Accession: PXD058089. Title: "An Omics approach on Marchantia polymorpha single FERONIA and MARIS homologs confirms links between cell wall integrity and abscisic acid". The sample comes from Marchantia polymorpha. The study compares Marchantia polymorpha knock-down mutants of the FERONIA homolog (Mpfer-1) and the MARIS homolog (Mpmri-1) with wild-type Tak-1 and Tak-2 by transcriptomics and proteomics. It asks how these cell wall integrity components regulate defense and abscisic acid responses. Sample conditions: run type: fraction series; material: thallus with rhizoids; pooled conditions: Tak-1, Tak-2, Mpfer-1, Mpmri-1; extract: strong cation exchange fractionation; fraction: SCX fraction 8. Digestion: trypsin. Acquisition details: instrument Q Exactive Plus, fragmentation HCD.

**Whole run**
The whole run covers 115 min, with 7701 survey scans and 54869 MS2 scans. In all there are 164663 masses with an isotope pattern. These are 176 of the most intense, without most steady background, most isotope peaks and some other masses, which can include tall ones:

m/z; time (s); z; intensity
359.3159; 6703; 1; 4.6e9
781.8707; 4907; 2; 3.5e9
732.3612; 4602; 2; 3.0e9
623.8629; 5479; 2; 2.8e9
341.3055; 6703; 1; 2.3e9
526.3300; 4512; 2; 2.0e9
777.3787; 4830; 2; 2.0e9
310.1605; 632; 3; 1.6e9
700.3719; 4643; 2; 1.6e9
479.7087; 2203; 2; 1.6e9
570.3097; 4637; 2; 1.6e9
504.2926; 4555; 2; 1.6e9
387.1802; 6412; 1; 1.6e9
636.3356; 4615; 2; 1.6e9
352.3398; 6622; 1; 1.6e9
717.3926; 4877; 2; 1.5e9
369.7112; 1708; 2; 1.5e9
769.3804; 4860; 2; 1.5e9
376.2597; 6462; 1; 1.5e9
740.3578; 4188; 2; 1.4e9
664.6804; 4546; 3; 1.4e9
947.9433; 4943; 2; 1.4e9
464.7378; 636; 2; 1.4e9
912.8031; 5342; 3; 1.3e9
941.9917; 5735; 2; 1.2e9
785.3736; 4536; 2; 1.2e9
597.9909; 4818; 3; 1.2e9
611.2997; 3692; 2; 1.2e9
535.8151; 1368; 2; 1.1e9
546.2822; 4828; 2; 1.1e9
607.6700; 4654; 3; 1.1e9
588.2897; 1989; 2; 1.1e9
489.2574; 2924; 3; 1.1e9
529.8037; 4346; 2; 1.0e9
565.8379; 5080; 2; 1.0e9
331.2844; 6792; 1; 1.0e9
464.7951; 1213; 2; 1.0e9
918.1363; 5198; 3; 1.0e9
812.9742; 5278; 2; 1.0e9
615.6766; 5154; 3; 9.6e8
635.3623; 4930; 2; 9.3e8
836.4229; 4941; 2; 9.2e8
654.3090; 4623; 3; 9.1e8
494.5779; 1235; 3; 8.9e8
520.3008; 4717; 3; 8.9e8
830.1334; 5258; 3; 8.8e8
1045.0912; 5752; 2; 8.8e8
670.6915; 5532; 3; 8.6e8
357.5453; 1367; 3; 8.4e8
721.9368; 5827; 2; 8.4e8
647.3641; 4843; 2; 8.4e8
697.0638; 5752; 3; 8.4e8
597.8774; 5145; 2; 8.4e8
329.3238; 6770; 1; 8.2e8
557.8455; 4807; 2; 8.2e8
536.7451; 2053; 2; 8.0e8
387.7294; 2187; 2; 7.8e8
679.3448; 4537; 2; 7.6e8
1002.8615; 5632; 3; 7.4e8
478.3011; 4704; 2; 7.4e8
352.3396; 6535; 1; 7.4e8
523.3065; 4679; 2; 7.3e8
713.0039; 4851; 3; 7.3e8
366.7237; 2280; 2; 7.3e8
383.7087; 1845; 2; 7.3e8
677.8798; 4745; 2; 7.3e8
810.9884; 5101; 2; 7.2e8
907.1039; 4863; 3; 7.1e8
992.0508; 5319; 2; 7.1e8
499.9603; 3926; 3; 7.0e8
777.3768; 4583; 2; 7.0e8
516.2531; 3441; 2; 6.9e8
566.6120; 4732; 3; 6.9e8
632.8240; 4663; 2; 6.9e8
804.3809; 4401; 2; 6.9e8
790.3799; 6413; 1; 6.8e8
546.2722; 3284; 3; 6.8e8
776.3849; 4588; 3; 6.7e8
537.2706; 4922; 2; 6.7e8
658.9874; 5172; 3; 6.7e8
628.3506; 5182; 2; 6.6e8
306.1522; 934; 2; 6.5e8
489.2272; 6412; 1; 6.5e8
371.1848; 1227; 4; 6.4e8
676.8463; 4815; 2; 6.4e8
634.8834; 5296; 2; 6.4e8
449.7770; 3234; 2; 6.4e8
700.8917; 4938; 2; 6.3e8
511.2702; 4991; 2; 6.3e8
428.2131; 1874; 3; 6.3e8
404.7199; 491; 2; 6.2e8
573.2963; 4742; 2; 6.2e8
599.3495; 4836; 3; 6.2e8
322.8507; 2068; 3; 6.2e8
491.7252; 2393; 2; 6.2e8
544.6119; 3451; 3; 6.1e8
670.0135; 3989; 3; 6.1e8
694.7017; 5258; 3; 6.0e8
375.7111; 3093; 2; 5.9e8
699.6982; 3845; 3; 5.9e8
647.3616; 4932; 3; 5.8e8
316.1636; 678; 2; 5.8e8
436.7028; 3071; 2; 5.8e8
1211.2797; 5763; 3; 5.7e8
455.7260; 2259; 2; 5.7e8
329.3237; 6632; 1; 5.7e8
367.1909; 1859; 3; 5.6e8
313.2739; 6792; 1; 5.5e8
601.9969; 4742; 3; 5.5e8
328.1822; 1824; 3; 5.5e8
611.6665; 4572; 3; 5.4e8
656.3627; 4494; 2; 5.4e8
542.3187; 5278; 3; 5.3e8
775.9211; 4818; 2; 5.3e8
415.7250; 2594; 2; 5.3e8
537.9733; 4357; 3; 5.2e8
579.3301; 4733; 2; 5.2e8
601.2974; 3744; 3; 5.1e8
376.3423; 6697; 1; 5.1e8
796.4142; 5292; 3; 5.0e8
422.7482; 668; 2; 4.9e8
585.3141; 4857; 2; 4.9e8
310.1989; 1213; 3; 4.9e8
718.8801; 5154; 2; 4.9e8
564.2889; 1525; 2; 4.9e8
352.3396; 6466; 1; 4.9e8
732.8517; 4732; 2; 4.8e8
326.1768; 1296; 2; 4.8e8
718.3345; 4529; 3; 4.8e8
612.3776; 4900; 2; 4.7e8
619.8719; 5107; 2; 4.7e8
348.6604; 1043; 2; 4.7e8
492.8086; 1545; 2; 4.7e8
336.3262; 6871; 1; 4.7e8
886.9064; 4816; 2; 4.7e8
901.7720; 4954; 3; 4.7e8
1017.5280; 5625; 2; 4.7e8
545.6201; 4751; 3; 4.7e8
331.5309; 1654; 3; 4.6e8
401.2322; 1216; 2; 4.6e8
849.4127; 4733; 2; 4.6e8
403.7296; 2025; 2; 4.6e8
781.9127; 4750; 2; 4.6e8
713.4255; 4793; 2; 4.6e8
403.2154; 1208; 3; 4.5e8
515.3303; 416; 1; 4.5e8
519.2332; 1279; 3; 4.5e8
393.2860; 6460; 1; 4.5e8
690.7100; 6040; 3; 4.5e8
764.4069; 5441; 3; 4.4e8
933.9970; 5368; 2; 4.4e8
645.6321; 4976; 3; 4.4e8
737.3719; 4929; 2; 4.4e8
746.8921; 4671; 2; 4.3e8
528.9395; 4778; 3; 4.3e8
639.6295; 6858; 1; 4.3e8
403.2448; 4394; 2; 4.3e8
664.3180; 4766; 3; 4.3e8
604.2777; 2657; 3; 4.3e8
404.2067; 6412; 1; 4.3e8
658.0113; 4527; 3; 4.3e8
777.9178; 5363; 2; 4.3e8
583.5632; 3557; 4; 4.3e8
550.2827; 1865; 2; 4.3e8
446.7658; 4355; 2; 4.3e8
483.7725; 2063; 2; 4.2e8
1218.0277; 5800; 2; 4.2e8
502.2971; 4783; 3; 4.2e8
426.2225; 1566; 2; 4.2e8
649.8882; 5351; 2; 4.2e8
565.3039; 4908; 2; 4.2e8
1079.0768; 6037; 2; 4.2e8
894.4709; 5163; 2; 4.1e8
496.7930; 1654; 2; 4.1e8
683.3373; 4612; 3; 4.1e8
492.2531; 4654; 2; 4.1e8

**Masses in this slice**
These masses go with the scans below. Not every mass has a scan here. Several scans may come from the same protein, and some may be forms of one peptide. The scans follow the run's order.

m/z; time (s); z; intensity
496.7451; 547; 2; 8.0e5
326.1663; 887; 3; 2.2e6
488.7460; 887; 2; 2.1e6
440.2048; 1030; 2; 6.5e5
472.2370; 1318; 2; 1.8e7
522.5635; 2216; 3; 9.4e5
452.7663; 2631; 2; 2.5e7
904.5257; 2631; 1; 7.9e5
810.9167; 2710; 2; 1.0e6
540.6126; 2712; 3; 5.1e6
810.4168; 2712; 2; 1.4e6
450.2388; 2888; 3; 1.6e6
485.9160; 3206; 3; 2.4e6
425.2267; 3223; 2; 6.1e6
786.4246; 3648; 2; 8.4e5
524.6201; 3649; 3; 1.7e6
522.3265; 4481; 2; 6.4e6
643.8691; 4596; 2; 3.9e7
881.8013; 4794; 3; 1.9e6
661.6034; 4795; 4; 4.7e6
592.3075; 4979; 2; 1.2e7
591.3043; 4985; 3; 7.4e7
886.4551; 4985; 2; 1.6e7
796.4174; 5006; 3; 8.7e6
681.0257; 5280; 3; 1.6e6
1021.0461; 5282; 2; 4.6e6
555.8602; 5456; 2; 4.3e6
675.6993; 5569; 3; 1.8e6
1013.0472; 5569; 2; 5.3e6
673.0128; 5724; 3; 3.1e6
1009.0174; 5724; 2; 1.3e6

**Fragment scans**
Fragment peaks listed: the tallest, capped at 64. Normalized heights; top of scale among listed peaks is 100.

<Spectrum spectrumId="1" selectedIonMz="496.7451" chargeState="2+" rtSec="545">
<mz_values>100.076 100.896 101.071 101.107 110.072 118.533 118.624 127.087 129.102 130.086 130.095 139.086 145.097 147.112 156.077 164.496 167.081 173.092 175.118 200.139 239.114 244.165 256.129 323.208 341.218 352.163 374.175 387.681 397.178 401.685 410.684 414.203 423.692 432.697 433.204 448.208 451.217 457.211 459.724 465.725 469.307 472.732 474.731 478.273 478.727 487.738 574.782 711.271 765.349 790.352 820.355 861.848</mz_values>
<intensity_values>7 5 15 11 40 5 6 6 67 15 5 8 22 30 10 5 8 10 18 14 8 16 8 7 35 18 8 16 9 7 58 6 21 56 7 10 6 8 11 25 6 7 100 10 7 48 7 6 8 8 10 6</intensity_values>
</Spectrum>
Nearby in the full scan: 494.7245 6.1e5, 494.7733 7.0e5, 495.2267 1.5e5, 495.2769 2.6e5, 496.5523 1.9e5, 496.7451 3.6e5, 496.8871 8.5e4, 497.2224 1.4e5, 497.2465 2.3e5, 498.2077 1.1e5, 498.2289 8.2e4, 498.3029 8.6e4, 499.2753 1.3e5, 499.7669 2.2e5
What each peak is: none
Peptide: no reliable match

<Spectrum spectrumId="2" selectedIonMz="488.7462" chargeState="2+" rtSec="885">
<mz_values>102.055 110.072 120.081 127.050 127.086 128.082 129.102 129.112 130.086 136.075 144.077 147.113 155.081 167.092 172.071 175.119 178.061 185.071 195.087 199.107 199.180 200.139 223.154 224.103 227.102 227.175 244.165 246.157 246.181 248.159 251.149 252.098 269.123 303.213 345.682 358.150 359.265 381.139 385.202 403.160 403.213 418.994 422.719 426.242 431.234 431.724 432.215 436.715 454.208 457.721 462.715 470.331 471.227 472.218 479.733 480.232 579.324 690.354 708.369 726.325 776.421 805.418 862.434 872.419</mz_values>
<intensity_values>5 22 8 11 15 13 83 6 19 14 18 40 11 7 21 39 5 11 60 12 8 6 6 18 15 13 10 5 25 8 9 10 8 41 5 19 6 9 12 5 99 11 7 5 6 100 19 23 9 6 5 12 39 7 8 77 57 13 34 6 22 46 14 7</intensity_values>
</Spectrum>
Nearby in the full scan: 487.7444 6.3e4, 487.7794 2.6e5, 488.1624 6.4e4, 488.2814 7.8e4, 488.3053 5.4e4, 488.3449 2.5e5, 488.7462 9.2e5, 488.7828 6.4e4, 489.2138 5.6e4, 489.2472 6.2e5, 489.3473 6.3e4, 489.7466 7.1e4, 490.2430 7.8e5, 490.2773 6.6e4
What each peak is: 102.055 -> immonium E; 120.081 -> immonium F; 127.086 -> internal GP-CO; 129.112 -> immonium R; 144.077 -> a2+; 155.081 -> internal GP; 172.071 -> b2+; 175.119 -> y1+; 199.107 -> internal PE-CO; 227.102 -> internal PE; 252.098 -> b3-NH3+; 269.123 -> b3+; 303.213 -> y2+; 345.682 -> y5-H2O++; 381.139 -> b4-NH3+; 403.213 -> y6++; 422.719 -> y7-H2O++; 431.724 -> y7++; 480.232 -> precursor-NH3++; 579.324 -> y4+; 690.354 -> y5-H2O+; 708.369 -> y5+; 805.418 -> y6+; 862.434 -> y7+
Peptide: NGPEFEKR
ID confidence: 0.99
Alternatives: n/a
From: Splicing factor 3A subunit 1 (AXG93_4542s1050, A0A176W0I9)

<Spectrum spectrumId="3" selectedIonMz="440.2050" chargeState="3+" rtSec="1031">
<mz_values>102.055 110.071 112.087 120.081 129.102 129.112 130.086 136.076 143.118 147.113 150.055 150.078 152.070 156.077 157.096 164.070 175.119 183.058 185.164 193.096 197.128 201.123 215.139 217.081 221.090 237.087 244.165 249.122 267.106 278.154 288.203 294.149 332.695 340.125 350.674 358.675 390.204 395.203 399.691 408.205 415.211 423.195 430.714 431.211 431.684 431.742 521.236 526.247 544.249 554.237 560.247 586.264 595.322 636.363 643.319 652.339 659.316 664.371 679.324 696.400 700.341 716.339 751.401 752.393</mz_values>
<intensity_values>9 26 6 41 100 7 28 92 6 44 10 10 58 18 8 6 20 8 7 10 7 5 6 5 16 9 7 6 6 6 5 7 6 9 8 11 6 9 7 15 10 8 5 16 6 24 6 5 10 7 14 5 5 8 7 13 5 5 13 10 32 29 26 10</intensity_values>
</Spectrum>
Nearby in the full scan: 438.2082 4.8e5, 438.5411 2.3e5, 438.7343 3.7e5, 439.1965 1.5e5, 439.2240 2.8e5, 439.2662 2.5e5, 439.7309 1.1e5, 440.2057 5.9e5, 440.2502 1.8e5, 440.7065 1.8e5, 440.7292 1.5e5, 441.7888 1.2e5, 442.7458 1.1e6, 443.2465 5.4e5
What each peak is: none
Peptide: no confident match

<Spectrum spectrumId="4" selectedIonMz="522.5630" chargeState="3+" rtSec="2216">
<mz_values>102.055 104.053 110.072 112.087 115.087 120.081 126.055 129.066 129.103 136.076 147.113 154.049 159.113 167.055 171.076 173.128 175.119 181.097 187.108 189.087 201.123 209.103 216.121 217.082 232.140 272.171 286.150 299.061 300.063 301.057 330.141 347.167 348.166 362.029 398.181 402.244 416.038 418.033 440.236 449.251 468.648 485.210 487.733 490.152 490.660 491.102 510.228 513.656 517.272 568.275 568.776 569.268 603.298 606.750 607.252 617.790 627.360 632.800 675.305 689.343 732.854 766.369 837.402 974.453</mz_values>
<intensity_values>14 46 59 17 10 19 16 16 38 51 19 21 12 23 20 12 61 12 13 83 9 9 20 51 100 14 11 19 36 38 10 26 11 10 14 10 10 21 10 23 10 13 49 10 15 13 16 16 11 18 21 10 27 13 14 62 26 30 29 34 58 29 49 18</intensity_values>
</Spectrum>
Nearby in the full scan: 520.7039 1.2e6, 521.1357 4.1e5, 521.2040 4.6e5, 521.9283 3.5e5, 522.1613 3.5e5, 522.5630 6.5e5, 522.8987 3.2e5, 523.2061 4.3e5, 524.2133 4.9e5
What each peak is: 102.055 -> immonium E; 110.072 -> immonium H; 112.087 -> immonium R-NH3; 136.076 -> immonium Y; 175.119 -> y1+; 189.087 -> a2+; 217.082 -> b2+; 398.181 -> internal PYH; 440.236 -> y3+; 487.733 -> y7++; 569.268 -> y8++; 603.298 -> y4+; 617.790 -> y9++; 675.305 -> y10++; 766.369 -> y5+; 837.402 -> y6+; 974.453 -> y7+
Peptide: SEDPYHAYYQHR
ID confidence: 0.99
Alternatives: n/a
From: Splicing factor 3A subunit 1 (AXG93_4542s1050, A0A176W0I9)

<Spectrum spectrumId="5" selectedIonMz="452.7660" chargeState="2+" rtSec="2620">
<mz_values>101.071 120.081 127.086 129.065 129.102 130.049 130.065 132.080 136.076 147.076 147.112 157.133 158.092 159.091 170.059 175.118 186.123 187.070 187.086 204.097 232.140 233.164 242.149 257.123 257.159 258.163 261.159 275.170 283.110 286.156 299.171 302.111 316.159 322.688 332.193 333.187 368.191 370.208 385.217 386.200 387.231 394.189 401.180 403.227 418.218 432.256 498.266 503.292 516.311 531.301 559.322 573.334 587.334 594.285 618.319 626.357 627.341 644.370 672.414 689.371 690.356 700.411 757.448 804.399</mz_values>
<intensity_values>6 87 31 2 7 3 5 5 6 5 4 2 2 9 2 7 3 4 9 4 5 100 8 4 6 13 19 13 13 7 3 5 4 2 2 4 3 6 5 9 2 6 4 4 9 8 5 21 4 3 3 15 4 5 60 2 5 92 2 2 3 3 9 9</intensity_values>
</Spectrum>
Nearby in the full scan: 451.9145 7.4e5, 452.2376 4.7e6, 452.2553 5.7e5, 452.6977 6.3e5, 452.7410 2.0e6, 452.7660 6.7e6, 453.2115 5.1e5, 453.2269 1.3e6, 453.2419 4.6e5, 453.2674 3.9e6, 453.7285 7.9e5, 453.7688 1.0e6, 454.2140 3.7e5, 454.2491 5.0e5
What each peak is: 101.071 -> immonium Q; 120.081 -> immonium F; 129.065 -> internal AG; 129.102 -> y1-H2O+; 147.112 -> y1+; 233.164 -> a2+; 242.149 -> internal LQ; 257.123 -> internal QQ; 257.159 -> y2-H2O+; 261.159 -> b2+; 275.170 -> y2+; 299.171 -> internal GLQ; 322.688 -> y6++; 332.193 -> b3+; 370.208 -> internal LQQ; 385.217 -> y3-H2O+; 386.200 -> y3-NH3+; 403.227 -> y3+; 516.311 -> y4+; 573.334 -> y5+; 627.341 -> y6-NH3+; 644.370 -> y6+; 757.448 -> y7+
Peptide: FIAGLQQK
ID confidence: 0.99
Alternatives: n/a
From: Proteasome subunit alpha type (AXG93_4542s1180, A0A176W0K4)
Further peaks fit a co-eluting peptide: VWDAVTGR [z=2] - 175.118 -> y1+; 232.140 -> y2+; 286.156 -> b2+; 333.187 -> y3+; 401.180 -> b3+; 432.256 -> y4+; 503.292 -> y5+; 618.319 -> y6+; 804.399 -> y7+

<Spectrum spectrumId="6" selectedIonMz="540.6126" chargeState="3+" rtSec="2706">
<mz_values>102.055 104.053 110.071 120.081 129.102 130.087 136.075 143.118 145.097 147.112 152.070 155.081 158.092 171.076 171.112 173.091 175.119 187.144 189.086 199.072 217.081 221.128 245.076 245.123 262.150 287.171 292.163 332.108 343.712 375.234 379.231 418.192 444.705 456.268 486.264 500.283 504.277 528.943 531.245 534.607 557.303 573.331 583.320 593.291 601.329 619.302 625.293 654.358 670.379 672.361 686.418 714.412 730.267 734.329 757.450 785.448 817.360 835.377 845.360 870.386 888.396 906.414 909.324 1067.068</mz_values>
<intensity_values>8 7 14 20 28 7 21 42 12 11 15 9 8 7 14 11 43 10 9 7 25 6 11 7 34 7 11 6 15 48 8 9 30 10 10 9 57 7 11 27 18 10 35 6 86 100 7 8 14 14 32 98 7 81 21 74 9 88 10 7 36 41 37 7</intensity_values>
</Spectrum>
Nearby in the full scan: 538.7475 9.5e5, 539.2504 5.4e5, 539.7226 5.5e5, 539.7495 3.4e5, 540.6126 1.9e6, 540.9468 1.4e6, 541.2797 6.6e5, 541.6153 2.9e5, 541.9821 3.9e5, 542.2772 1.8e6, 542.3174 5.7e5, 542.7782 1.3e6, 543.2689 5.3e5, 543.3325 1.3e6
What each peak is: 102.055 -> immonium E; 145.097 -> internal AT-CO; 155.081 -> internal AT-H2O; 158.092 -> y1-NH3+; 173.091 -> internal AT; 175.119 -> y1+; 189.086 -> internal TD-CO; 199.072 -> internal TD-H2O; 217.081 -> internal TD; 245.076 -> internal DE; 245.123 -> y2-NH3+; 262.150 -> y2+; 292.163 -> b5-H2O++; 332.108 -> internal TDD; 375.234 -> y3+; 418.192 -> y7++; 444.705 -> y8-H2O++; 486.264 -> y4-H2O+; 500.283 -> b4+; 504.277 -> y4+; 534.607 -> precursor-H2O+++; 573.331 -> a5+; 583.320 -> b5-H2O+; 601.329 -> b5+; 619.302 -> y5+; 686.418 -> a6+; 714.412 -> b6+; 734.329 -> y6+; 757.450 -> a7+; 785.448 -> b7+; 817.360 -> y7-H2O+; 835.377 -> y7+; 888.396 -> y8-H2O+; 906.414 -> y8+
Peptide: LRETTLATDDEISR
ID confidence: 0.99
Alternatives: n/a
From: Splicing factor 3A subunit 1 (AXG93_4542s1050, A0A176W0I9)

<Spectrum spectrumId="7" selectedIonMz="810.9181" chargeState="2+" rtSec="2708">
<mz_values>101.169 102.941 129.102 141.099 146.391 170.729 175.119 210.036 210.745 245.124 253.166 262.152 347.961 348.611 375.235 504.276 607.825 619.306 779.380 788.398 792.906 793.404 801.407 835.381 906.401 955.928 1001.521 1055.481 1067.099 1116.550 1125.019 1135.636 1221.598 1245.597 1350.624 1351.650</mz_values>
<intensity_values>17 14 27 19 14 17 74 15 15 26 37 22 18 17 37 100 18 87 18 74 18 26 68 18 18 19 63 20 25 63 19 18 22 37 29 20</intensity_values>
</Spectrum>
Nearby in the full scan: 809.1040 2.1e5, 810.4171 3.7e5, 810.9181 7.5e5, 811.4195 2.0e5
What each peak is: 175.119 -> y1+; 245.124 -> y2-NH3+; 253.166 -> b2-NH3+; 262.152 -> y2+; 375.235 -> y3+; 504.276 -> y4+; 619.306 -> y5+; 801.407 -> precursor-H2O++; 835.381 -> y7+; 906.401 -> y8+; 1001.521 -> b9+; 1116.550 -> b10+; 1221.598 -> y11+; 1245.597 -> b11+; 1350.624 -> y12+
Peptide: LRETTLATDDEISR via the M+1 peak
ID confidence: 0.99
Alternatives: n/a
From: Splicing factor 3A subunit 1 (AXG93_4542s1050, A0A176W0I9)

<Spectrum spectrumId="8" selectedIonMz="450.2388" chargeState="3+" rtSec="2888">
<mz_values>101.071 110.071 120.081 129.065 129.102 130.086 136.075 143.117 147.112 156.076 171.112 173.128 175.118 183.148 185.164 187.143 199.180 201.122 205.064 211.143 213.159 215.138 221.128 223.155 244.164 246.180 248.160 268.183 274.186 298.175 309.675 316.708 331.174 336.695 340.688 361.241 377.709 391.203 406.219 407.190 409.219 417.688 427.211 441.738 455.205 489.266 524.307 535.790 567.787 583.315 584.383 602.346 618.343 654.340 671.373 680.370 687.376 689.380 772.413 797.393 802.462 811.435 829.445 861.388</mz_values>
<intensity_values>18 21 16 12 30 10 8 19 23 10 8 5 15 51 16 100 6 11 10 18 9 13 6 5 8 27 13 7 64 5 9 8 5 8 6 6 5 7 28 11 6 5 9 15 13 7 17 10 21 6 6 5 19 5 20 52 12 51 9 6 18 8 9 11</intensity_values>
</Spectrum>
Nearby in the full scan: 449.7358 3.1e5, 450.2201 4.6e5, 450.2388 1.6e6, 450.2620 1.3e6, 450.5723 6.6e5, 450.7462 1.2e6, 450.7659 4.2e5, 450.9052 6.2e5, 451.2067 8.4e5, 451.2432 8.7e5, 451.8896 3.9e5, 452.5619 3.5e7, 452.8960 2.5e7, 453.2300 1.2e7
What each peak is: 110.071 -> immonium H; 175.118 -> y1+; 187.143 -> a2+; 215.138 -> b2+; 244.164 -> a3+; 274.186 -> y2+; 340.688 -> y6++; 407.190 -> internal PPPD; 409.219 -> y7++; 455.205 -> internal GM(+15.99)IH; 535.790 -> y10-CH4SO++; 567.787 -> y10++; 583.315 -> y5+; 680.370 -> y6+
Peptide: TIGM(+15.99)IHPPPDVR
ID confidence: 0.99
Alternatives: n/a
From: Splicing factor 3A subunit 1 (AXG93_4542s1050, A0A176W0I9)

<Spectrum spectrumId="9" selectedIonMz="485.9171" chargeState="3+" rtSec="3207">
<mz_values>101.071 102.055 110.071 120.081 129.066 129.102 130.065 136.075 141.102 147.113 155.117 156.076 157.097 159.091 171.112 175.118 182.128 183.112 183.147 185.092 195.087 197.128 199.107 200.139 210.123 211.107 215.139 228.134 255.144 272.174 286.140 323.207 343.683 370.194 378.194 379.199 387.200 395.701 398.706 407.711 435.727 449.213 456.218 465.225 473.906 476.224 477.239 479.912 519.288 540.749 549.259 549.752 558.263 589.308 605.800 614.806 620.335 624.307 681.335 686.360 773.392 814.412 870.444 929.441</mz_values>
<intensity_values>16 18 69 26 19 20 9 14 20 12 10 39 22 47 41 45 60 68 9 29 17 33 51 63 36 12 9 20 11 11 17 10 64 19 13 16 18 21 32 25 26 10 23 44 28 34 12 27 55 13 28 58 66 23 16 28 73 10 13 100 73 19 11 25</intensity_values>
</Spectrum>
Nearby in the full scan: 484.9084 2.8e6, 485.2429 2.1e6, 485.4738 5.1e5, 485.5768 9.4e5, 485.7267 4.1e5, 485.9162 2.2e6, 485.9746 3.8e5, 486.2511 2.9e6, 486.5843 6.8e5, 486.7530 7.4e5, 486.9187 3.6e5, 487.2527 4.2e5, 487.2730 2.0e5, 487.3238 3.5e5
What each peak is: 101.071 -> a1+; 110.071 -> immonium H; 159.091 -> immonium W; 175.118 -> y1+; 195.087 -> internal GH; 200.139 -> a2+; 210.123 -> b2-H2O+; 211.107 -> b2-NH3+; 228.134 -> b2+; 323.207 -> b3-H2O+; 370.194 -> y7-H2O++; 379.199 -> y7++; 398.706 -> y8-H2O++; 407.711 -> y8++; 456.218 -> y9-H2O++; 465.225 -> y9++; 479.912 -> precursor-H2O+++; 519.288 -> y5+; 549.259 -> y10-H2O++; 549.752 -> y10-NH3++; 558.263 -> y10++; 605.800 -> y11-H2O++; 614.806 -> y11++; 620.335 -> y6+; 624.307 -> b5-H2O+; 681.335 -> b6-H2O+; 814.412 -> y8+; 929.441 -> y9+
Peptide: QVIWDGHTGSISR
ID confidence: 0.99
Alternatives: n/a
From: Splicing factor 3A subunit 1 (AXG93_4542s1050, A0A176W0I9)

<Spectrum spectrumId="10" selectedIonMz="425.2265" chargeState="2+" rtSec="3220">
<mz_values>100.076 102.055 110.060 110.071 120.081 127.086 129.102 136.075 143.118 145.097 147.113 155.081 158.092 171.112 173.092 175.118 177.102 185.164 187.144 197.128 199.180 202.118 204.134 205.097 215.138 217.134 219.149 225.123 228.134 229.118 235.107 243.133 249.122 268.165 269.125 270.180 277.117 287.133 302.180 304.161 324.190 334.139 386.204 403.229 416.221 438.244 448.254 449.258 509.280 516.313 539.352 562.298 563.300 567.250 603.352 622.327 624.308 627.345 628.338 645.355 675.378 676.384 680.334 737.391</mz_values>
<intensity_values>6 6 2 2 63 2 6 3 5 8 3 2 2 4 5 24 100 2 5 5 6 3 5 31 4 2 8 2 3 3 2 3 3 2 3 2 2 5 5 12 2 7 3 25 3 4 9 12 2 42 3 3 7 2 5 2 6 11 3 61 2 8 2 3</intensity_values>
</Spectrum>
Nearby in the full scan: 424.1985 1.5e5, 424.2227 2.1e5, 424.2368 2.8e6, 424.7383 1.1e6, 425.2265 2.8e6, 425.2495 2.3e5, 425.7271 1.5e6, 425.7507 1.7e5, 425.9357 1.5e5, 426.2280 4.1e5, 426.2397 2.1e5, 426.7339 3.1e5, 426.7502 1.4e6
What each peak is: 102.055 -> immonium E; 120.081 -> immonium F; 158.092 -> y1-NH3+; 175.118 -> y1+; 177.102 -> a2+; 205.097 -> b2+; 215.138 -> internal EL-CO; 225.123 -> internal EL-H2O; 229.118 -> internal VE; 243.133 -> internal EL; 249.122 -> internal FE-CO; 277.117 -> internal FE; 287.133 -> y2-NH3+; 304.161 -> y2+; 334.139 -> b3+; 386.204 -> y3-NH3+; 403.229 -> y3+; 416.221 -> precursor-H2O++; 516.313 -> y4+; 627.345 -> y5-H2O+; 645.355 -> y5+
Peptide: GFELVER
ID confidence: 0.99
Alternatives: n/a
From: 2-C-methyl-D-erythritol 4-phosphate cytidylyltransferase, chloroplastic (Mp_3g06780, A0AAF6AY45)

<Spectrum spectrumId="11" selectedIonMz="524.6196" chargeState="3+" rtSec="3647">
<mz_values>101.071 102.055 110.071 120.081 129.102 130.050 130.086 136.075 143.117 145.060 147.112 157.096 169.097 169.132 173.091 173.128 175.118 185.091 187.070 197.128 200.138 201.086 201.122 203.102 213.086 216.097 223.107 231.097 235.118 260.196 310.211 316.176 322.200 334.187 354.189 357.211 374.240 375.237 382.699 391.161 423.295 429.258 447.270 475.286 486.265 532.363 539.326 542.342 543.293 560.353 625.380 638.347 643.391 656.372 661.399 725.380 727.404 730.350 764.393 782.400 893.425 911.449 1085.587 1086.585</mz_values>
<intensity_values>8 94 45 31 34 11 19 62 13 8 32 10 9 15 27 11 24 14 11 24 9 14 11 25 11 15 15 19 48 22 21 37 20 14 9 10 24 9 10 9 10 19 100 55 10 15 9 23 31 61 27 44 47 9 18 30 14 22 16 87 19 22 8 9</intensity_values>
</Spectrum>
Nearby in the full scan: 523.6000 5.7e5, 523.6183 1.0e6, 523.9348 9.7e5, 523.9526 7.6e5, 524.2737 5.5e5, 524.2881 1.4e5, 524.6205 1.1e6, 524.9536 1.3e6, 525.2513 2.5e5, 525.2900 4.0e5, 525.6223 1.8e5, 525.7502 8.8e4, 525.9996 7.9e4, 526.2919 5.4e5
What each peak is: 102.055 -> immonium E; 110.071 -> immonium H; 129.102 -> y1-H2O+; 130.086 -> y1-NH3+; 136.075 -> immonium Y; 145.060 -> internal GS; 147.112 -> y1+; 169.132 -> internal PV-CO; 187.070 -> internal EG; 197.128 -> internal PV; 203.102 -> internal TE-CO; 213.086 -> internal TE-H2O; 216.097 -> internal TN; 231.097 -> internal TE; 235.118 -> b2+; 260.196 -> y2+; 310.211 -> internal PVL; 316.176 -> b3-H2O+; 322.200 -> b6-H2O++; 334.187 -> b3+; 354.189 -> y6-H2O++; 357.211 -> y3-NH3+; 374.240 -> y3+; 382.699 -> y7-H2O++; 423.295 -> internal PVLI; 429.258 -> b4-H2O+; 447.270 -> b4+; 475.286 -> y4+; 542.342 -> b5-H2O+; 560.353 -> b5+; 638.347 -> y5+; 643.391 -> b6-H2O+; 661.399 -> b6+; 725.380 -> y6+; 764.393 -> y7-H2O+; 782.400 -> y7+; 893.425 -> y8-H2O+; 911.449 -> y8+
Peptide: HPVLITEGSYTNLK
ID confidence: 0.99
Alternatives: n/a
From: 2-C-methyl-D-erythritol 4-phosphate cytidylyltransferase, chloroplastic (Mp_3g06780, A0AAF6AY45)

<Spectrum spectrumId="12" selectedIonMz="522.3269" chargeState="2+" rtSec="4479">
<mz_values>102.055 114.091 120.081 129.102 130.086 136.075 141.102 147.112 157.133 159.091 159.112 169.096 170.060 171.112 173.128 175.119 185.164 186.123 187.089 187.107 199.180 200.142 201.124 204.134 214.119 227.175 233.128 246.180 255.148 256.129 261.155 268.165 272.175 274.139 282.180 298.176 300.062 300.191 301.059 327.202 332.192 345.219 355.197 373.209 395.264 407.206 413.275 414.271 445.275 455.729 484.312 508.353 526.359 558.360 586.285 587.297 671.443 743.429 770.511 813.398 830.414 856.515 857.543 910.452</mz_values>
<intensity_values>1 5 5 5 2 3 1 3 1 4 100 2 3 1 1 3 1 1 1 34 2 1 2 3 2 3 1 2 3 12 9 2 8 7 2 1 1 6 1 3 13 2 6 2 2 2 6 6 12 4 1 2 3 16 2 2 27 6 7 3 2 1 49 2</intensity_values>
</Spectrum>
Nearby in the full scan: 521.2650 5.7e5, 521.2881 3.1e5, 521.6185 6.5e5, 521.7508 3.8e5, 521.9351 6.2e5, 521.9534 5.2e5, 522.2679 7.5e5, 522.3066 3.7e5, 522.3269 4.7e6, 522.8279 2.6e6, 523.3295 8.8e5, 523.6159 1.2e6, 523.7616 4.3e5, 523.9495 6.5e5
What each peak is: 129.102 -> y1-H2O+; 130.086 -> y1-NH3+; 147.112 -> y1+; 159.112 -> a2+; 169.096 -> b2-H2O+; 186.123 -> y2-H2O+; 187.107 -> b2+; 199.180 -> internal IL-CO; 204.134 -> y2+; 227.175 -> internal IL; 256.129 -> b3-H2O+; 261.155 -> y3+; 274.139 -> b3+; 282.180 -> internal SVI-H2O; 300.191 -> internal SVI; 332.192 -> y4+; 355.197 -> b4-H2O+; 373.209 -> b4+; 413.275 -> internal SVIL; 445.275 -> y5+; 558.360 -> y6+; 671.443 -> y7+; 770.511 -> y8+; 857.543 -> y9+
Peptide: SVSVILLAGGK
ID confidence: 0.99
Alternatives: n/a
From: 2-C-methyl-D-erythritol 4-phosphate cytidylyltransferase, chloroplastic (Mp_3g06780, A0AAF6AY45)

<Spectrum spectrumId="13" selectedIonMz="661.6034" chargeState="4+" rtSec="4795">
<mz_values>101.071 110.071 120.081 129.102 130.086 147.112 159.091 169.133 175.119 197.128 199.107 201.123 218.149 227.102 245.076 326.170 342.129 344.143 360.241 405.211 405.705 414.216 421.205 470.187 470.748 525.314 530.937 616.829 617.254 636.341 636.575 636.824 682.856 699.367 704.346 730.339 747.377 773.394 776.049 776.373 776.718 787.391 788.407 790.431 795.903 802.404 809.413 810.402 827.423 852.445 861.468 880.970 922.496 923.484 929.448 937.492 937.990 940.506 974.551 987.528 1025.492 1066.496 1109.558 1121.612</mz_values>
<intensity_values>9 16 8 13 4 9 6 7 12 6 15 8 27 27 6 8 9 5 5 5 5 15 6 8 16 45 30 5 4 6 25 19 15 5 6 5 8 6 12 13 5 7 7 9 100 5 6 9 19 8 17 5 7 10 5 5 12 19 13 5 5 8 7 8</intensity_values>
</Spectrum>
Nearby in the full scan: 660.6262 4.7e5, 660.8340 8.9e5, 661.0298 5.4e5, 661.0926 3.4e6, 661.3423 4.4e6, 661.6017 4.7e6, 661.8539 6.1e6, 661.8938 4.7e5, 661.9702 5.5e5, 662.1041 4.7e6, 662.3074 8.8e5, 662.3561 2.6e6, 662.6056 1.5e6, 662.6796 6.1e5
What each peak is: 101.071 -> a1+; 110.071 -> immonium H; 120.081 -> b2-H2O++; 169.133 -> internal PV-CO; 175.119 -> y1+; 197.128 -> internal PV; 199.107 -> internal PE-CO; 227.102 -> internal PE; 245.076 -> internal ED; 342.129 -> internal PED; 344.143 -> internal IDD; 405.211 -> b7-H2O++; 405.705 -> b7-NH3++; 414.216 -> b7++; 470.187 -> internal PEDQ; 525.314 -> y5+; 530.937 -> y14+++; 616.829 -> y11-NH3++; 617.254 -> internal PEDQF; 682.856 -> y12++; 699.367 -> b6+; 730.339 -> internal PEDQFL; 747.377 -> y13++; 787.391 -> y14-NH3++; 790.431 -> y7+; 795.903 -> y14++; 809.413 -> b7-H2O+; 810.402 -> b7-NH3+; 827.423 -> b7+; 852.445 -> y15++; 861.468 -> y8+; 922.496 -> b8-H2O+; 923.484 -> b8-NH3+; 940.506 -> b8+; 974.551 -> y9+; 1121.612 -> y10+
Peptide: QKIDDVQLIPEDQFLAQHPGPVR
ID confidence: 0.99
Alternatives: n/a
From: Splicing factor 3A subunit 1 (AXG93_4542s1050, A0A176W0I9)

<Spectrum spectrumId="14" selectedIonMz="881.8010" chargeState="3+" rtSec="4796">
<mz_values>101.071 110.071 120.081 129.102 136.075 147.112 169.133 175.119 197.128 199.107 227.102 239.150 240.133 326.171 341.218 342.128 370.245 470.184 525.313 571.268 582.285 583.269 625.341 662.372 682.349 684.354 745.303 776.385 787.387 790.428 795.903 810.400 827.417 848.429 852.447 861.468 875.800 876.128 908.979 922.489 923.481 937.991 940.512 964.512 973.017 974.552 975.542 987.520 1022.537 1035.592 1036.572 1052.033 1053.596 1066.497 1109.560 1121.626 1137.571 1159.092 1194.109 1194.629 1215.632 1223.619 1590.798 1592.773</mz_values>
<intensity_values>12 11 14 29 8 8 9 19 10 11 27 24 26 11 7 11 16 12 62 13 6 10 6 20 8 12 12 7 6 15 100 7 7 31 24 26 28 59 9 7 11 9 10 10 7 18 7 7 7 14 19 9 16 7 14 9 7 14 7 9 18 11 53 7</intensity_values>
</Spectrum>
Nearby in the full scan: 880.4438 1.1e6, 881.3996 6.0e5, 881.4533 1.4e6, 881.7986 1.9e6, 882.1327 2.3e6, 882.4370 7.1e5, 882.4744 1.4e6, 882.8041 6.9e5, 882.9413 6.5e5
The same neutral mass as scan 13, at another charge and at about the same time. The peaks in common include that scan's y1+, y5+, y7+, y8+, y9+, y10+, y14++ and y15++.
What each peak is: 101.071 -> a1+; 110.071 -> immonium H; 120.081 -> b2-H2O++; 169.133 -> internal PV-CO; 175.119 -> y1+; 197.128 -> internal PV; 199.107 -> internal PE-CO; 227.102 -> internal PE; 239.150 -> b2-H2O+; 240.133 -> b2-NH3+; 341.218 -> internal VQL; 342.128 -> internal PED; 370.245 -> b3+; 470.184 -> internal PEDQ; 525.313 -> y5+; 582.285 -> b5-H2O+; 583.269 -> b5-NH3+; 625.341 -> y11++; 662.372 -> y6+; 787.387 -> y14-NH3++; 790.428 -> y7+; 795.903 -> y14++; 810.400 -> b7-NH3+; 827.417 -> b7+; 852.447 -> y15++; 861.468 -> y8+; 875.800 -> precursor-H2O+++; 876.128 -> precursor-NH3+++; 908.979 -> y16++; 922.489 -> b8-H2O+; 923.481 -> b8-NH3+; 940.512 -> b8+; 964.512 -> y17-NH3++; 973.017 -> y17++; 974.552 -> y9+; 1022.537 -> y18++; 1035.592 -> b9-H2O+; 1036.572 -> b9-NH3+; 1053.596 -> b9+; 1121.626 -> y10+; 1137.571 -> y20++; 1194.109 -> y21++; 1590.798 -> y14+
Peptide: QKIDDVQLIPEDQFLAQHPGPVR
ID confidence: 0.99
Alternatives: n/a
From: Splicing factor 3A subunit 1 (AXG93_4542s1050, A0A176W0I9)

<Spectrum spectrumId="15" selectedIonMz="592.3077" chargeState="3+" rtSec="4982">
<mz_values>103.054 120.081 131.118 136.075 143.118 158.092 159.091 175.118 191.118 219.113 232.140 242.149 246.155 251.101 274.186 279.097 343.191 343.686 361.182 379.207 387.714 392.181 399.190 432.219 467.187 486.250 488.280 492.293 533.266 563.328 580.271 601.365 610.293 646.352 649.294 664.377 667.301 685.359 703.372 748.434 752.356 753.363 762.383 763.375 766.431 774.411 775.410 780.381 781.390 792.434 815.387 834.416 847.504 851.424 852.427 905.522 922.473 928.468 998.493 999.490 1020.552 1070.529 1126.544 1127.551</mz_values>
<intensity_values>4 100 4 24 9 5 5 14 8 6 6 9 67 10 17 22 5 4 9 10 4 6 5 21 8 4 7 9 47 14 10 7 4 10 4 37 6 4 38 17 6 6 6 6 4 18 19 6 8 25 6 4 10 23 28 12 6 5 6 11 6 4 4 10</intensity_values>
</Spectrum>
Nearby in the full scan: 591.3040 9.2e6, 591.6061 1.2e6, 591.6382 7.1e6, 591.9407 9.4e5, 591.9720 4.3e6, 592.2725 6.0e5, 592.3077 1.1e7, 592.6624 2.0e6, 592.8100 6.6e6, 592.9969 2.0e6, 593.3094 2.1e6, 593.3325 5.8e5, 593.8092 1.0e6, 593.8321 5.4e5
What each peak is: 120.081 -> immonium F; 158.092 -> y1-NH3+; 175.118 -> y1+; 191.118 -> internal AF-CO; 219.113 -> internal AF; 242.149 -> internal AGL; 246.155 -> y2+; 361.182 -> y3+; 432.219 -> y4+; 467.187 -> b4+; 533.266 -> y5+; 580.271 -> b5+; 646.352 -> y6+; 649.294 -> b6-H2O+; 667.301 -> b6+; 685.359 -> y7-H2O+; 703.372 -> y7+; 762.383 -> b7-H2O+; 774.411 -> y8+; 775.410 -> y8+ 13C; 780.381 -> b7+; 781.390 -> b7+ 13C; 851.424 -> b8+; 852.427 -> b8+ 13C; 998.493 -> b9+; 999.490 -> b9+ 13C; 1126.544 -> b11+; 1127.551 -> b11+ 13C
Peptide: VDDHISLAFAGLTADAR via the M+3 peak
ID confidence: 0.99
Alternatives: n/a
From: Proteasome subunit alpha type (AXG93_4542s1180, A0A176W0K4)

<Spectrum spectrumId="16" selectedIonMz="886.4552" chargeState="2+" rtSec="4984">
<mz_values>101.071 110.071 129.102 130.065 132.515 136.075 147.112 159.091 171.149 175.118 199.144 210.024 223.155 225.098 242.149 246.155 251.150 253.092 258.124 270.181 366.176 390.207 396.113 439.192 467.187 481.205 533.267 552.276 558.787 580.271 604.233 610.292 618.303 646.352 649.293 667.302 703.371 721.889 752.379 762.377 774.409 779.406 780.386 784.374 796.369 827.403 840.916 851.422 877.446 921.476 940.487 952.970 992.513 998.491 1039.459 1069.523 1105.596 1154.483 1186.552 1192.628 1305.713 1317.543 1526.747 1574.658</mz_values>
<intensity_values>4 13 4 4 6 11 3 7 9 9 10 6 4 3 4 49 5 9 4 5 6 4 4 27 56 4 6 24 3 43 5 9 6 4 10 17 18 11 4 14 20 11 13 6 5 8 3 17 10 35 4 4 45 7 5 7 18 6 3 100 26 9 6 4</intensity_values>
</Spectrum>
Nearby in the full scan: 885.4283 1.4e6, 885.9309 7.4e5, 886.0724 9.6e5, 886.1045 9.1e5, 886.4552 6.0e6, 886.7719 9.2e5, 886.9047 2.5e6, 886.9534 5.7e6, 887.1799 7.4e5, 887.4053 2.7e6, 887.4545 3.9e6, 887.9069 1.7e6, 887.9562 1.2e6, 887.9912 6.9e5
What each peak is: 110.071 -> immonium H; 175.118 -> y1+; 223.155 -> internal HI-CO; 225.098 -> internal DH-CO; 242.149 -> internal AGL; 246.155 -> y2+; 251.150 -> internal HI; 253.092 -> internal DH; 366.176 -> internal DHI; 439.192 -> a4+; 467.187 -> b4+; 481.205 -> internal DDHI; 533.267 -> y5+; 552.276 -> a5+; 580.271 -> b5+; 646.352 -> y6+; 649.293 -> b6-H2O+; 667.302 -> b6+; 703.371 -> y7+; 721.889 -> y14++; 762.377 -> b7-H2O+; 774.409 -> y8+; 779.406 -> y15++; 780.386 -> b7+; 851.422 -> b8+; 877.446 -> precursor-H2O++; 921.476 -> y9+; 992.513 -> y10+; 998.491 -> b9+; 1069.523 -> b10+; 1105.596 -> y11+; 1192.628 -> y12+; 1305.713 -> y13+; 1526.747 -> b15+
Peptide: VDDHISLAFAGLTADAR
ID confidence: 0.99
Alternatives: n/a
From: Proteasome subunit alpha type (AXG93_4542s1180, A0A176W0K4)
Further peaks fit a co-eluting peptide: VVAWYDNEWGYSQR [z=2] - 199.144 -> b2+; 270.181 -> b3+; 390.207 -> y3+; 610.292 -> y5+; 796.369 -> y6+; 1039.459 -> y8+; 1154.483 -> y9+; 1317.543 -> y10+; 1574.658 -> y12+

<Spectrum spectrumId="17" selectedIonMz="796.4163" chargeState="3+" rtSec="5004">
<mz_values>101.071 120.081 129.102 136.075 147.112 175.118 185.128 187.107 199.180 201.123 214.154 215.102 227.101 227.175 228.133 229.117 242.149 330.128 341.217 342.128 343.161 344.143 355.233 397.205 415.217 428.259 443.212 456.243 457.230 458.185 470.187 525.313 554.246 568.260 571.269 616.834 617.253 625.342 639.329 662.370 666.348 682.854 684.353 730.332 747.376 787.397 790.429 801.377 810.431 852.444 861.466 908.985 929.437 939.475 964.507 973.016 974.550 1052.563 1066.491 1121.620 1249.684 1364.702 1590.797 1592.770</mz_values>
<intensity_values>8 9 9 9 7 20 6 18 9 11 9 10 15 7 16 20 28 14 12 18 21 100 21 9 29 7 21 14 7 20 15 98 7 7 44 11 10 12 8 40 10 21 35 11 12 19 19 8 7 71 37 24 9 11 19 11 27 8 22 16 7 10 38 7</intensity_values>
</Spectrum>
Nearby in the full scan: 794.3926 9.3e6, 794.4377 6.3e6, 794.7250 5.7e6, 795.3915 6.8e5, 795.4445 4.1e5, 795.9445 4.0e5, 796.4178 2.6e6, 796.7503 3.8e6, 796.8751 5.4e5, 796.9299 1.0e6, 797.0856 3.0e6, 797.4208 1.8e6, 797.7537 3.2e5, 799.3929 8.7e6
Relative to scan 14, this peptide measures about 256.15 Da lighter. Shared peaks include that scan's y8+, y9+, y10+, y11++, y14+, y15++, y16++ and y17++. Moved by the same mass: scan 14's b7+ to 571.269 (b5+ here), b8+ to 684.353 (b6+ here).
What each peak is: 101.071 -> immonium Q; 120.081 -> immonium F; 175.118 -> y1+; 185.128 -> internal LA; 187.107 -> internal DV-CO; 199.180 -> internal LI-CO; 201.123 -> a2+; 214.154 -> internal QL-CO; 215.102 -> internal DV; 227.101 -> internal PE; 227.175 -> internal LI; 228.133 -> internal VQ; 229.117 -> b2+; 242.149 -> internal QL; 330.128 -> internal DDV; 341.217 -> internal VQL; 342.128 -> internal PED; 343.161 -> internal DVQ; 344.143 -> b3+; 355.233 -> internal QLI; 415.217 -> a4+; 428.259 -> y4+; 443.212 -> b4+; 456.243 -> internal DVQL; 458.185 -> internal DDVQ; 470.187 -> internal PEDQ; 525.313 -> y5+; 554.246 -> b5-NH3+; 571.269 -> b5+; 616.834 -> y11-NH3++; 617.253 -> internal PEDQF; 625.342 -> y11++; 662.370 -> y6+; 666.348 -> b6-H2O+; 682.854 -> y12++; 684.353 -> b6+; 747.376 -> y13++; 790.429 -> y7+; 852.444 -> y15++; 861.466 -> y8+; 908.985 -> y16++; 964.507 -> y17-NH3++; 973.016 -> y17++; 974.550 -> y9+; 1121.620 -> y10+; 1249.684 -> y11+; 1364.702 -> y12+; 1590.797 -> y14+
Peptide: IDDVQLIPEDQFLAQHPGPVR
ID confidence: 0.99
Alternatives: n/a
From: Splicing factor 3A subunit 1 (AXG93_4542s1050, A0A176W0I9)

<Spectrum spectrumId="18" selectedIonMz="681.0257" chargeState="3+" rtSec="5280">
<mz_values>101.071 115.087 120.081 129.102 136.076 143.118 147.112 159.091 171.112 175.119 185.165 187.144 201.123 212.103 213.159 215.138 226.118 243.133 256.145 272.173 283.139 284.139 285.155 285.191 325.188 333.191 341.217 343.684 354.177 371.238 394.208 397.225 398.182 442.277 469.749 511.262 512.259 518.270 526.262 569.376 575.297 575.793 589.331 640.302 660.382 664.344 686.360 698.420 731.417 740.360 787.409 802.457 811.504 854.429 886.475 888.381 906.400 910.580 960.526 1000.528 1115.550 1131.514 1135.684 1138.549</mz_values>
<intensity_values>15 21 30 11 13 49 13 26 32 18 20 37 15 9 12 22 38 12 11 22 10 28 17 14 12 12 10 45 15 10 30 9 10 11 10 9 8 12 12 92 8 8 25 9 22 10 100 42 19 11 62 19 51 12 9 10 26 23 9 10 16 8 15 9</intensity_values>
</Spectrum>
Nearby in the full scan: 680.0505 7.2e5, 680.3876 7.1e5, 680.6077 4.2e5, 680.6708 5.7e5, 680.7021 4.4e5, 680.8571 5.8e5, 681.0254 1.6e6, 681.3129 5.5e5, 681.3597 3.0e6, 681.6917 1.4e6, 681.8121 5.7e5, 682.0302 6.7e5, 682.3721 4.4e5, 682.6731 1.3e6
What each peak is: 101.071 -> immonium Q; 159.091 -> immonium W; 175.119 -> y1+; 187.144 -> a2+; 215.138 -> b2+; 285.191 -> y5++; 325.188 -> internal PQV; 341.217 -> internal QVI; 569.376 -> y5+; 698.420 -> y6+; 811.504 -> y7+; 906.400 -> b7+; 910.580 -> y8+; 1131.514 -> b9+; 1135.684 -> y10+
Peptide: TLWEM(+15.99)QTPQVIEPALLR
ID confidence: 0.75
Alternatives: TLW(+15.99)EMQTPQVIEPALLR (0.10)
From: 2-C-methyl-D-erythritol 4-phosphate cytidylyltransferase, chloroplastic (Mp_3g06780, A0AAF6AY45)

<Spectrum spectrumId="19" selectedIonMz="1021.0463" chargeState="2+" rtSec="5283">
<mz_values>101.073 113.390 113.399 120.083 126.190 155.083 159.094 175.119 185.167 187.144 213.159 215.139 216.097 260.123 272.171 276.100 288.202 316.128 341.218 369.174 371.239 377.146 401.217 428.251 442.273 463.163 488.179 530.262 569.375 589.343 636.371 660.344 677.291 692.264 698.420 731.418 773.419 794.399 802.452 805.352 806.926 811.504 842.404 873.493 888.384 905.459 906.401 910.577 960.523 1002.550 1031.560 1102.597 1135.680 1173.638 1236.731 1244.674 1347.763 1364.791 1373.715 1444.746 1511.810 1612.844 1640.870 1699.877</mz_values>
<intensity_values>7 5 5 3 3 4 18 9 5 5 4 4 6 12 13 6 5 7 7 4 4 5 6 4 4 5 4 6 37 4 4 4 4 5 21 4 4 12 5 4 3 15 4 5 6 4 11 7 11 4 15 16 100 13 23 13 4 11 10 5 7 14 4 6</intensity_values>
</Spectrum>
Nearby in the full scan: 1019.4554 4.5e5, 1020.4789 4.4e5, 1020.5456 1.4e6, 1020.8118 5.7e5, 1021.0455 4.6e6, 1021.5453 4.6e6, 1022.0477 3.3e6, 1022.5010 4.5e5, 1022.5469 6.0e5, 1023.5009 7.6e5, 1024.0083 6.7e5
What each peak is: 159.094 -> immonium W; 175.119 -> y1+; 187.144 -> a2+; 213.159 -> internal VI; 215.139 -> b2+; 276.100 -> internal M(+15.99)Q; 288.202 -> y2+; 316.128 -> internal WE; 341.218 -> internal QVI; 377.146 -> internal M(+15.99)QT; 401.217 -> b3+; 463.163 -> internal WEM(+15.99); 530.262 -> b4+; 569.375 -> y5+; 677.291 -> b5+; 698.420 -> y6+; 805.352 -> b6+; 811.504 -> y7+; 842.404 -> b7-CH4SO+; 888.384 -> b7-H2O+; 905.459 -> y15-NH3++; 906.401 -> b7+; 910.577 -> y8+; 1135.680 -> y10+; 1236.731 -> y11+; 1347.763 -> y12-NH3+; 1364.791 -> y12+; 1511.810 -> y13+; 1640.870 -> y14+
Peptide: TLWEM(+15.99)QTPQVIEPALLR
ID confidence: 0.99
Alternatives: n/a
From: 2-C-methyl-D-erythritol 4-phosphate cytidylyltransferase, chloroplastic (Mp_3g06780, A0AAF6AY45)

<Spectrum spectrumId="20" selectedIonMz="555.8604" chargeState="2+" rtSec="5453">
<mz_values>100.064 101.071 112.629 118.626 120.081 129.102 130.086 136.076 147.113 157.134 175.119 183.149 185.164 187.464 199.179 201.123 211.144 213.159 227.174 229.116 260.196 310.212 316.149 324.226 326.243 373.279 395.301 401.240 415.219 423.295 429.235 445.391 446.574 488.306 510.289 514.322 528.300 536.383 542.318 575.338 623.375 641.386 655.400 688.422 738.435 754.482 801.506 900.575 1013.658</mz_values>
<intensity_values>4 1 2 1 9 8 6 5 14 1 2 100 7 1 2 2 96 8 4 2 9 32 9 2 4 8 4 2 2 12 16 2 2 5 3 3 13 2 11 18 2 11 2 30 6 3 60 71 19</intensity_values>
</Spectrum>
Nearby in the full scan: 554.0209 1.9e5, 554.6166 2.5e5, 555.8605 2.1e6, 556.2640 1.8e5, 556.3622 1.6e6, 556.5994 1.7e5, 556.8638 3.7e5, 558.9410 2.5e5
What each peak is: 129.102 -> y1-H2O+; 130.086 -> y1-NH3+; 147.113 -> y1+; 183.149 -> a2+; 185.164 -> internal LV-CO; 199.179 -> internal LI-CO; 201.123 -> internal IS; 211.144 -> b2+; 213.159 -> internal LV; 227.174 -> internal LI; 229.116 -> internal DI; 260.196 -> y2+; 310.212 -> b3+; 316.149 -> internal ISD; 326.243 -> internal LVL; 373.279 -> y3+; 395.301 -> a4+; 423.295 -> b4+; 429.235 -> internal LISD; 488.306 -> y4+; 536.383 -> b5+; 575.338 -> y5+; 688.422 -> y6+; 738.435 -> b7+; 801.506 -> y7+; 900.575 -> y8+; 1013.658 -> y9+
Peptide: PLVLISDILK
ID confidence: 0.99
Alternatives: n/a
From: 2-C-methyl-D-erythritol 4-phosphate cytidylyltransferase, chloroplastic (Mp_3g06780, A0AAF6AY45)

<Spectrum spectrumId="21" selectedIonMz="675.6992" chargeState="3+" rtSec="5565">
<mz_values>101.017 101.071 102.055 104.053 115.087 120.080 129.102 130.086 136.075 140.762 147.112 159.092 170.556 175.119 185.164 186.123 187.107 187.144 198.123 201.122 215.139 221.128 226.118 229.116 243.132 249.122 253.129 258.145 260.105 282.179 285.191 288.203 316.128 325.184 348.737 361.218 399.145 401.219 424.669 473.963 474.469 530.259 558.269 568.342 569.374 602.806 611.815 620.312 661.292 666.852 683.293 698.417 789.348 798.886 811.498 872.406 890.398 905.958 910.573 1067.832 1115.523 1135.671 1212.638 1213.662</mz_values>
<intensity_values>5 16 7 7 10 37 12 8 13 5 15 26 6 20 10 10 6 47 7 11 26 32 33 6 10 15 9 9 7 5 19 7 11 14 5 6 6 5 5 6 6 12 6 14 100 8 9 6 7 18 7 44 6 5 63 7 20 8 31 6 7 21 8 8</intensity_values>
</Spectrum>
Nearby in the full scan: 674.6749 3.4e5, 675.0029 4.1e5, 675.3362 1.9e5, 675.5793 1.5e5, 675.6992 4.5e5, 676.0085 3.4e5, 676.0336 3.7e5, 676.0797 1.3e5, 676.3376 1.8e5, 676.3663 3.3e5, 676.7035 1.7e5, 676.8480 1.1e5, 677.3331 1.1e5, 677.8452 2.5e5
Against scan 19, this peptide measures about 16.00 Da lighter. Shared peaks include that scan's b4+, y1+, y2+, y5+, y6+, y7+, y8+ and y10+. Shifted by that mass: scan 19's b5+ to 661.292, b6+ to 789.348, b7+ to 890.398.
What each peak is: 101.071 -> immonium Q; 102.055 -> immonium E; 104.053 -> immonium M; 159.092 -> immonium W; 175.119 -> y1+; 187.144 -> a2+; 198.123 -> internal PQ-CO; 215.139 -> b2+; 226.118 -> internal PQ; 243.132 -> internal IE; 260.105 -> internal MQ; 282.179 -> internal PAL; 285.191 -> y5++; 288.203 -> y2+; 316.128 -> internal WE; 325.184 -> internal PQV; 401.219 -> b3+; 530.259 -> b4+; 568.342 -> y10++; 569.374 -> y5+; 661.292 -> b5+; 698.417 -> y6+; 789.348 -> b6+; 811.498 -> y7+; 872.406 -> b7-H2O+; 890.398 -> b7+; 910.573 -> y8+; 1115.523 -> b9+; 1135.671 -> y10+
Peptide: TLWEMQTPQVIEPALLR
ID confidence: 0.99
Alternatives: n/a
From: 2-C-methyl-D-erythritol 4-phosphate cytidylyltransferase, chloroplastic (Mp_3g06780, A0AAF6AY45)

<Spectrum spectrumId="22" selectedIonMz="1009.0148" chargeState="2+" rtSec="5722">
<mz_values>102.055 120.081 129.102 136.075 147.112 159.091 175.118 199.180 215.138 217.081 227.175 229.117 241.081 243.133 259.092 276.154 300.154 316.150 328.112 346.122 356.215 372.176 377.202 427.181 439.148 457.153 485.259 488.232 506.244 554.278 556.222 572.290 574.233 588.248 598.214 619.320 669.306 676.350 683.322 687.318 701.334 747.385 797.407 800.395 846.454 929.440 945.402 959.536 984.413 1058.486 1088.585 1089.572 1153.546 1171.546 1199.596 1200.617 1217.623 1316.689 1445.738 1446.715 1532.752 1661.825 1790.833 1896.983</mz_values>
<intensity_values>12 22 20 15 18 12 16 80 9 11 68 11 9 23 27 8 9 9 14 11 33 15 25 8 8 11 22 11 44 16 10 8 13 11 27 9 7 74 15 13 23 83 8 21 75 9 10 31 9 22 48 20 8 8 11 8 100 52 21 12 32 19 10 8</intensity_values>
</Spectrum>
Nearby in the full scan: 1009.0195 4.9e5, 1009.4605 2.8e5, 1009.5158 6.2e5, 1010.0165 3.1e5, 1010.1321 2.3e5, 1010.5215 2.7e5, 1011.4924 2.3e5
What each peak is: 102.055 -> immonium E; 129.102 -> y1-H2O+; 147.112 -> y1+; 199.180 -> a2+; 215.138 -> internal LE-CO; 217.081 -> internal ES; 227.175 -> b2+; 229.117 -> internal EV; 241.081 -> internal EE-H2O; 243.133 -> internal LE; 259.092 -> internal EE; 276.154 -> y2+; 300.154 -> internal GIE; 316.150 -> internal SEV; 328.112 -> internal EES-H2O; 346.122 -> internal EES; 356.215 -> b3+; 372.176 -> internal LEE; 377.202 -> y3+; 485.259 -> b4+; 488.232 -> y4-H2O+; 506.244 -> y4+; 554.278 -> b5-H2O+; 572.290 -> b5+; 619.320 -> y5+; 676.350 -> y6+; 683.322 -> b6-H2O+; 701.334 -> b6+; 747.385 -> y7+; 800.395 -> b7+; 846.454 -> y8+; 929.440 -> b8+; 959.536 -> y9+; 1058.486 -> b9+; 1088.585 -> y10+; 1153.546 -> b10-H2O+; 1217.623 -> y11+; 1316.689 -> y12+; 1445.738 -> y13+; 1532.752 -> y14+; 1790.833 -> y16+
Peptide: LLEESEVEEIVAGIETEK
ID confidence: 0.99
Alternatives: n/a
From: Proteasome subunit alpha type (AXG93_4542s1180, A0A176W0K4)

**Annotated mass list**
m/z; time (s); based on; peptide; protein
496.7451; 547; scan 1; unassigned; -
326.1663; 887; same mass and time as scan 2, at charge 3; NGPEFEKR; Splicing factor 3A subunit 1 (A0A176W0I9)
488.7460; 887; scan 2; NGPEFEKR; Splicing factor 3A subunit 1 (A0A176W0I9)
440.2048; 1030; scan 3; unassigned; -
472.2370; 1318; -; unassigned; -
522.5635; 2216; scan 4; SEDPYHAYYQHR; Splicing factor 3A subunit 1 (A0A176W0I9)
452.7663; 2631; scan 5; FIAGLQQK; Proteasome subunit alpha type (A0A176W0K4)
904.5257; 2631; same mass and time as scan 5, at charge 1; FIAGLQQK; Proteasome subunit alpha type (A0A176W0K4)
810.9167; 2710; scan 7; LRETTLATDDEISR via the M+1 peak; Splicing factor 3A subunit 1 (A0A176W0I9)
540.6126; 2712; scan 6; LRETTLATDDEISR; Splicing factor 3A subunit 1 (A0A176W0I9)
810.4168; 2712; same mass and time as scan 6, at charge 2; LRETTLATDDEISR; Splicing factor 3A subunit 1 (A0A176W0I9)
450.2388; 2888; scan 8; TIGM(+15.99)IHPPPDVR; Splicing factor 3A subunit 1 (A0A176W0I9)
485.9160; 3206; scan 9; QVIWDGHTGSISR; Splicing factor 3A subunit 1 (A0A176W0I9)
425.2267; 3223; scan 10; GFELVER; 2-C-methyl-D-erythritol 4-phosphate cytidylyltransferase, chloroplastic (A0AAF6AY45)
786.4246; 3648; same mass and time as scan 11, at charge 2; HPVLITEGSYTNLK; 2-C-methyl-D-erythritol 4-phosphate cytidylyltransferase, chloroplastic (A0AAF6AY45)
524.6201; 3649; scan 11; HPVLITEGSYTNLK; 2-C-methyl-D-erythritol 4-phosphate cytidylyltransferase, chloroplastic (A0AAF6AY45)
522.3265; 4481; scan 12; SVSVILLAGGK; 2-C-methyl-D-erythritol 4-phosphate cytidylyltransferase, chloroplastic (A0AAF6AY45)
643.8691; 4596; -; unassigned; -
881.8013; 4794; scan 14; QKIDDVQLIPEDQFLAQHPGPVR; Splicing factor 3A subunit 1 (A0A176W0I9)
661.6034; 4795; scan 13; QKIDDVQLIPEDQFLAQHPGPVR; Splicing factor 3A subunit 1 (A0A176W0I9)
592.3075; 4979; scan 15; VDDHISLAFAGLTADAR via the M+3 peak; Proteasome subunit alpha type (A0A176W0K4)
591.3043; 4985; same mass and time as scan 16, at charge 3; VDDHISLAFAGLTADAR; Proteasome subunit alpha type (A0A176W0K4)
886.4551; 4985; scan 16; VDDHISLAFAGLTADAR; Proteasome subunit alpha type (A0A176W0K4)
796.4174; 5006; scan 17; IDDVQLIPEDQFLAQHPGPVR; Splicing factor 3A subunit 1 (A0A176W0I9)
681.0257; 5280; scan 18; TLWEM(+15.99)QTPQVIEPALLR (site uncertain); 2-C-methyl-D-erythritol 4-phosphate cytidylyltransferase, chloroplastic (A0AAF6AY45)
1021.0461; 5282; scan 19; TLWEM(+15.99)QTPQVIEPALLR; 2-C-methyl-D-erythritol 4-phosphate cytidylyltransferase, chloroplastic (A0AAF6AY45)
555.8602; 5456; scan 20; PLVLISDILK; 2-C-methyl-D-erythritol 4-phosphate cytidylyltransferase, chloroplastic (A0AAF6AY45)
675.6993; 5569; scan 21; TLWEMQTPQVIEPALLR; 2-C-methyl-D-erythritol 4-phosphate cytidylyltransferase, chloroplastic (A0AAF6AY45)
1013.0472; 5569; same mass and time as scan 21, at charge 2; TLWEMQTPQVIEPALLR; 2-C-methyl-D-erythritol 4-phosphate cytidylyltransferase, chloroplastic (A0AAF6AY45)
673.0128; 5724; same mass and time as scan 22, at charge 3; LLEESEVEEIVAGIETEK; Proteasome subunit alpha type (A0A176W0K4)
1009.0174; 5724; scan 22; LLEESEVEEIVAGIETEK; Proteasome subunit alpha type (A0A176W0K4)

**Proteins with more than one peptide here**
- Scans 2, 4, 6, 7, 8, 9, 13, 14 and 17: 7 peptides of Splicing factor 3A subunit 1 (AXG93_4542s1050, A0A176W0I9). These scans cover residues 57-68, 81-88, 104-115, 454-467, 504-516 and 699-721 of its 807 residues.
- Scans 5, 15, 16 and 22: 3 peptides of Proteasome subunit alpha type (AXG93_4542s1180, A0A176W0K4). These scans cover residues 77-93, 122-129 and 229-246 of its 259 residues.
- Scans 10, 11, 12, 18, 19, 20 and 21: 5 peptides of 2-C-methyl-D-erythritol 4-phosphate cytidylyltransferase, chloroplastic (Mp_3g06780, A0AAF6AY45). These scans cover residues 104-114, 207-216, 254-270, 272-278 and 295-308 of its 325 residues.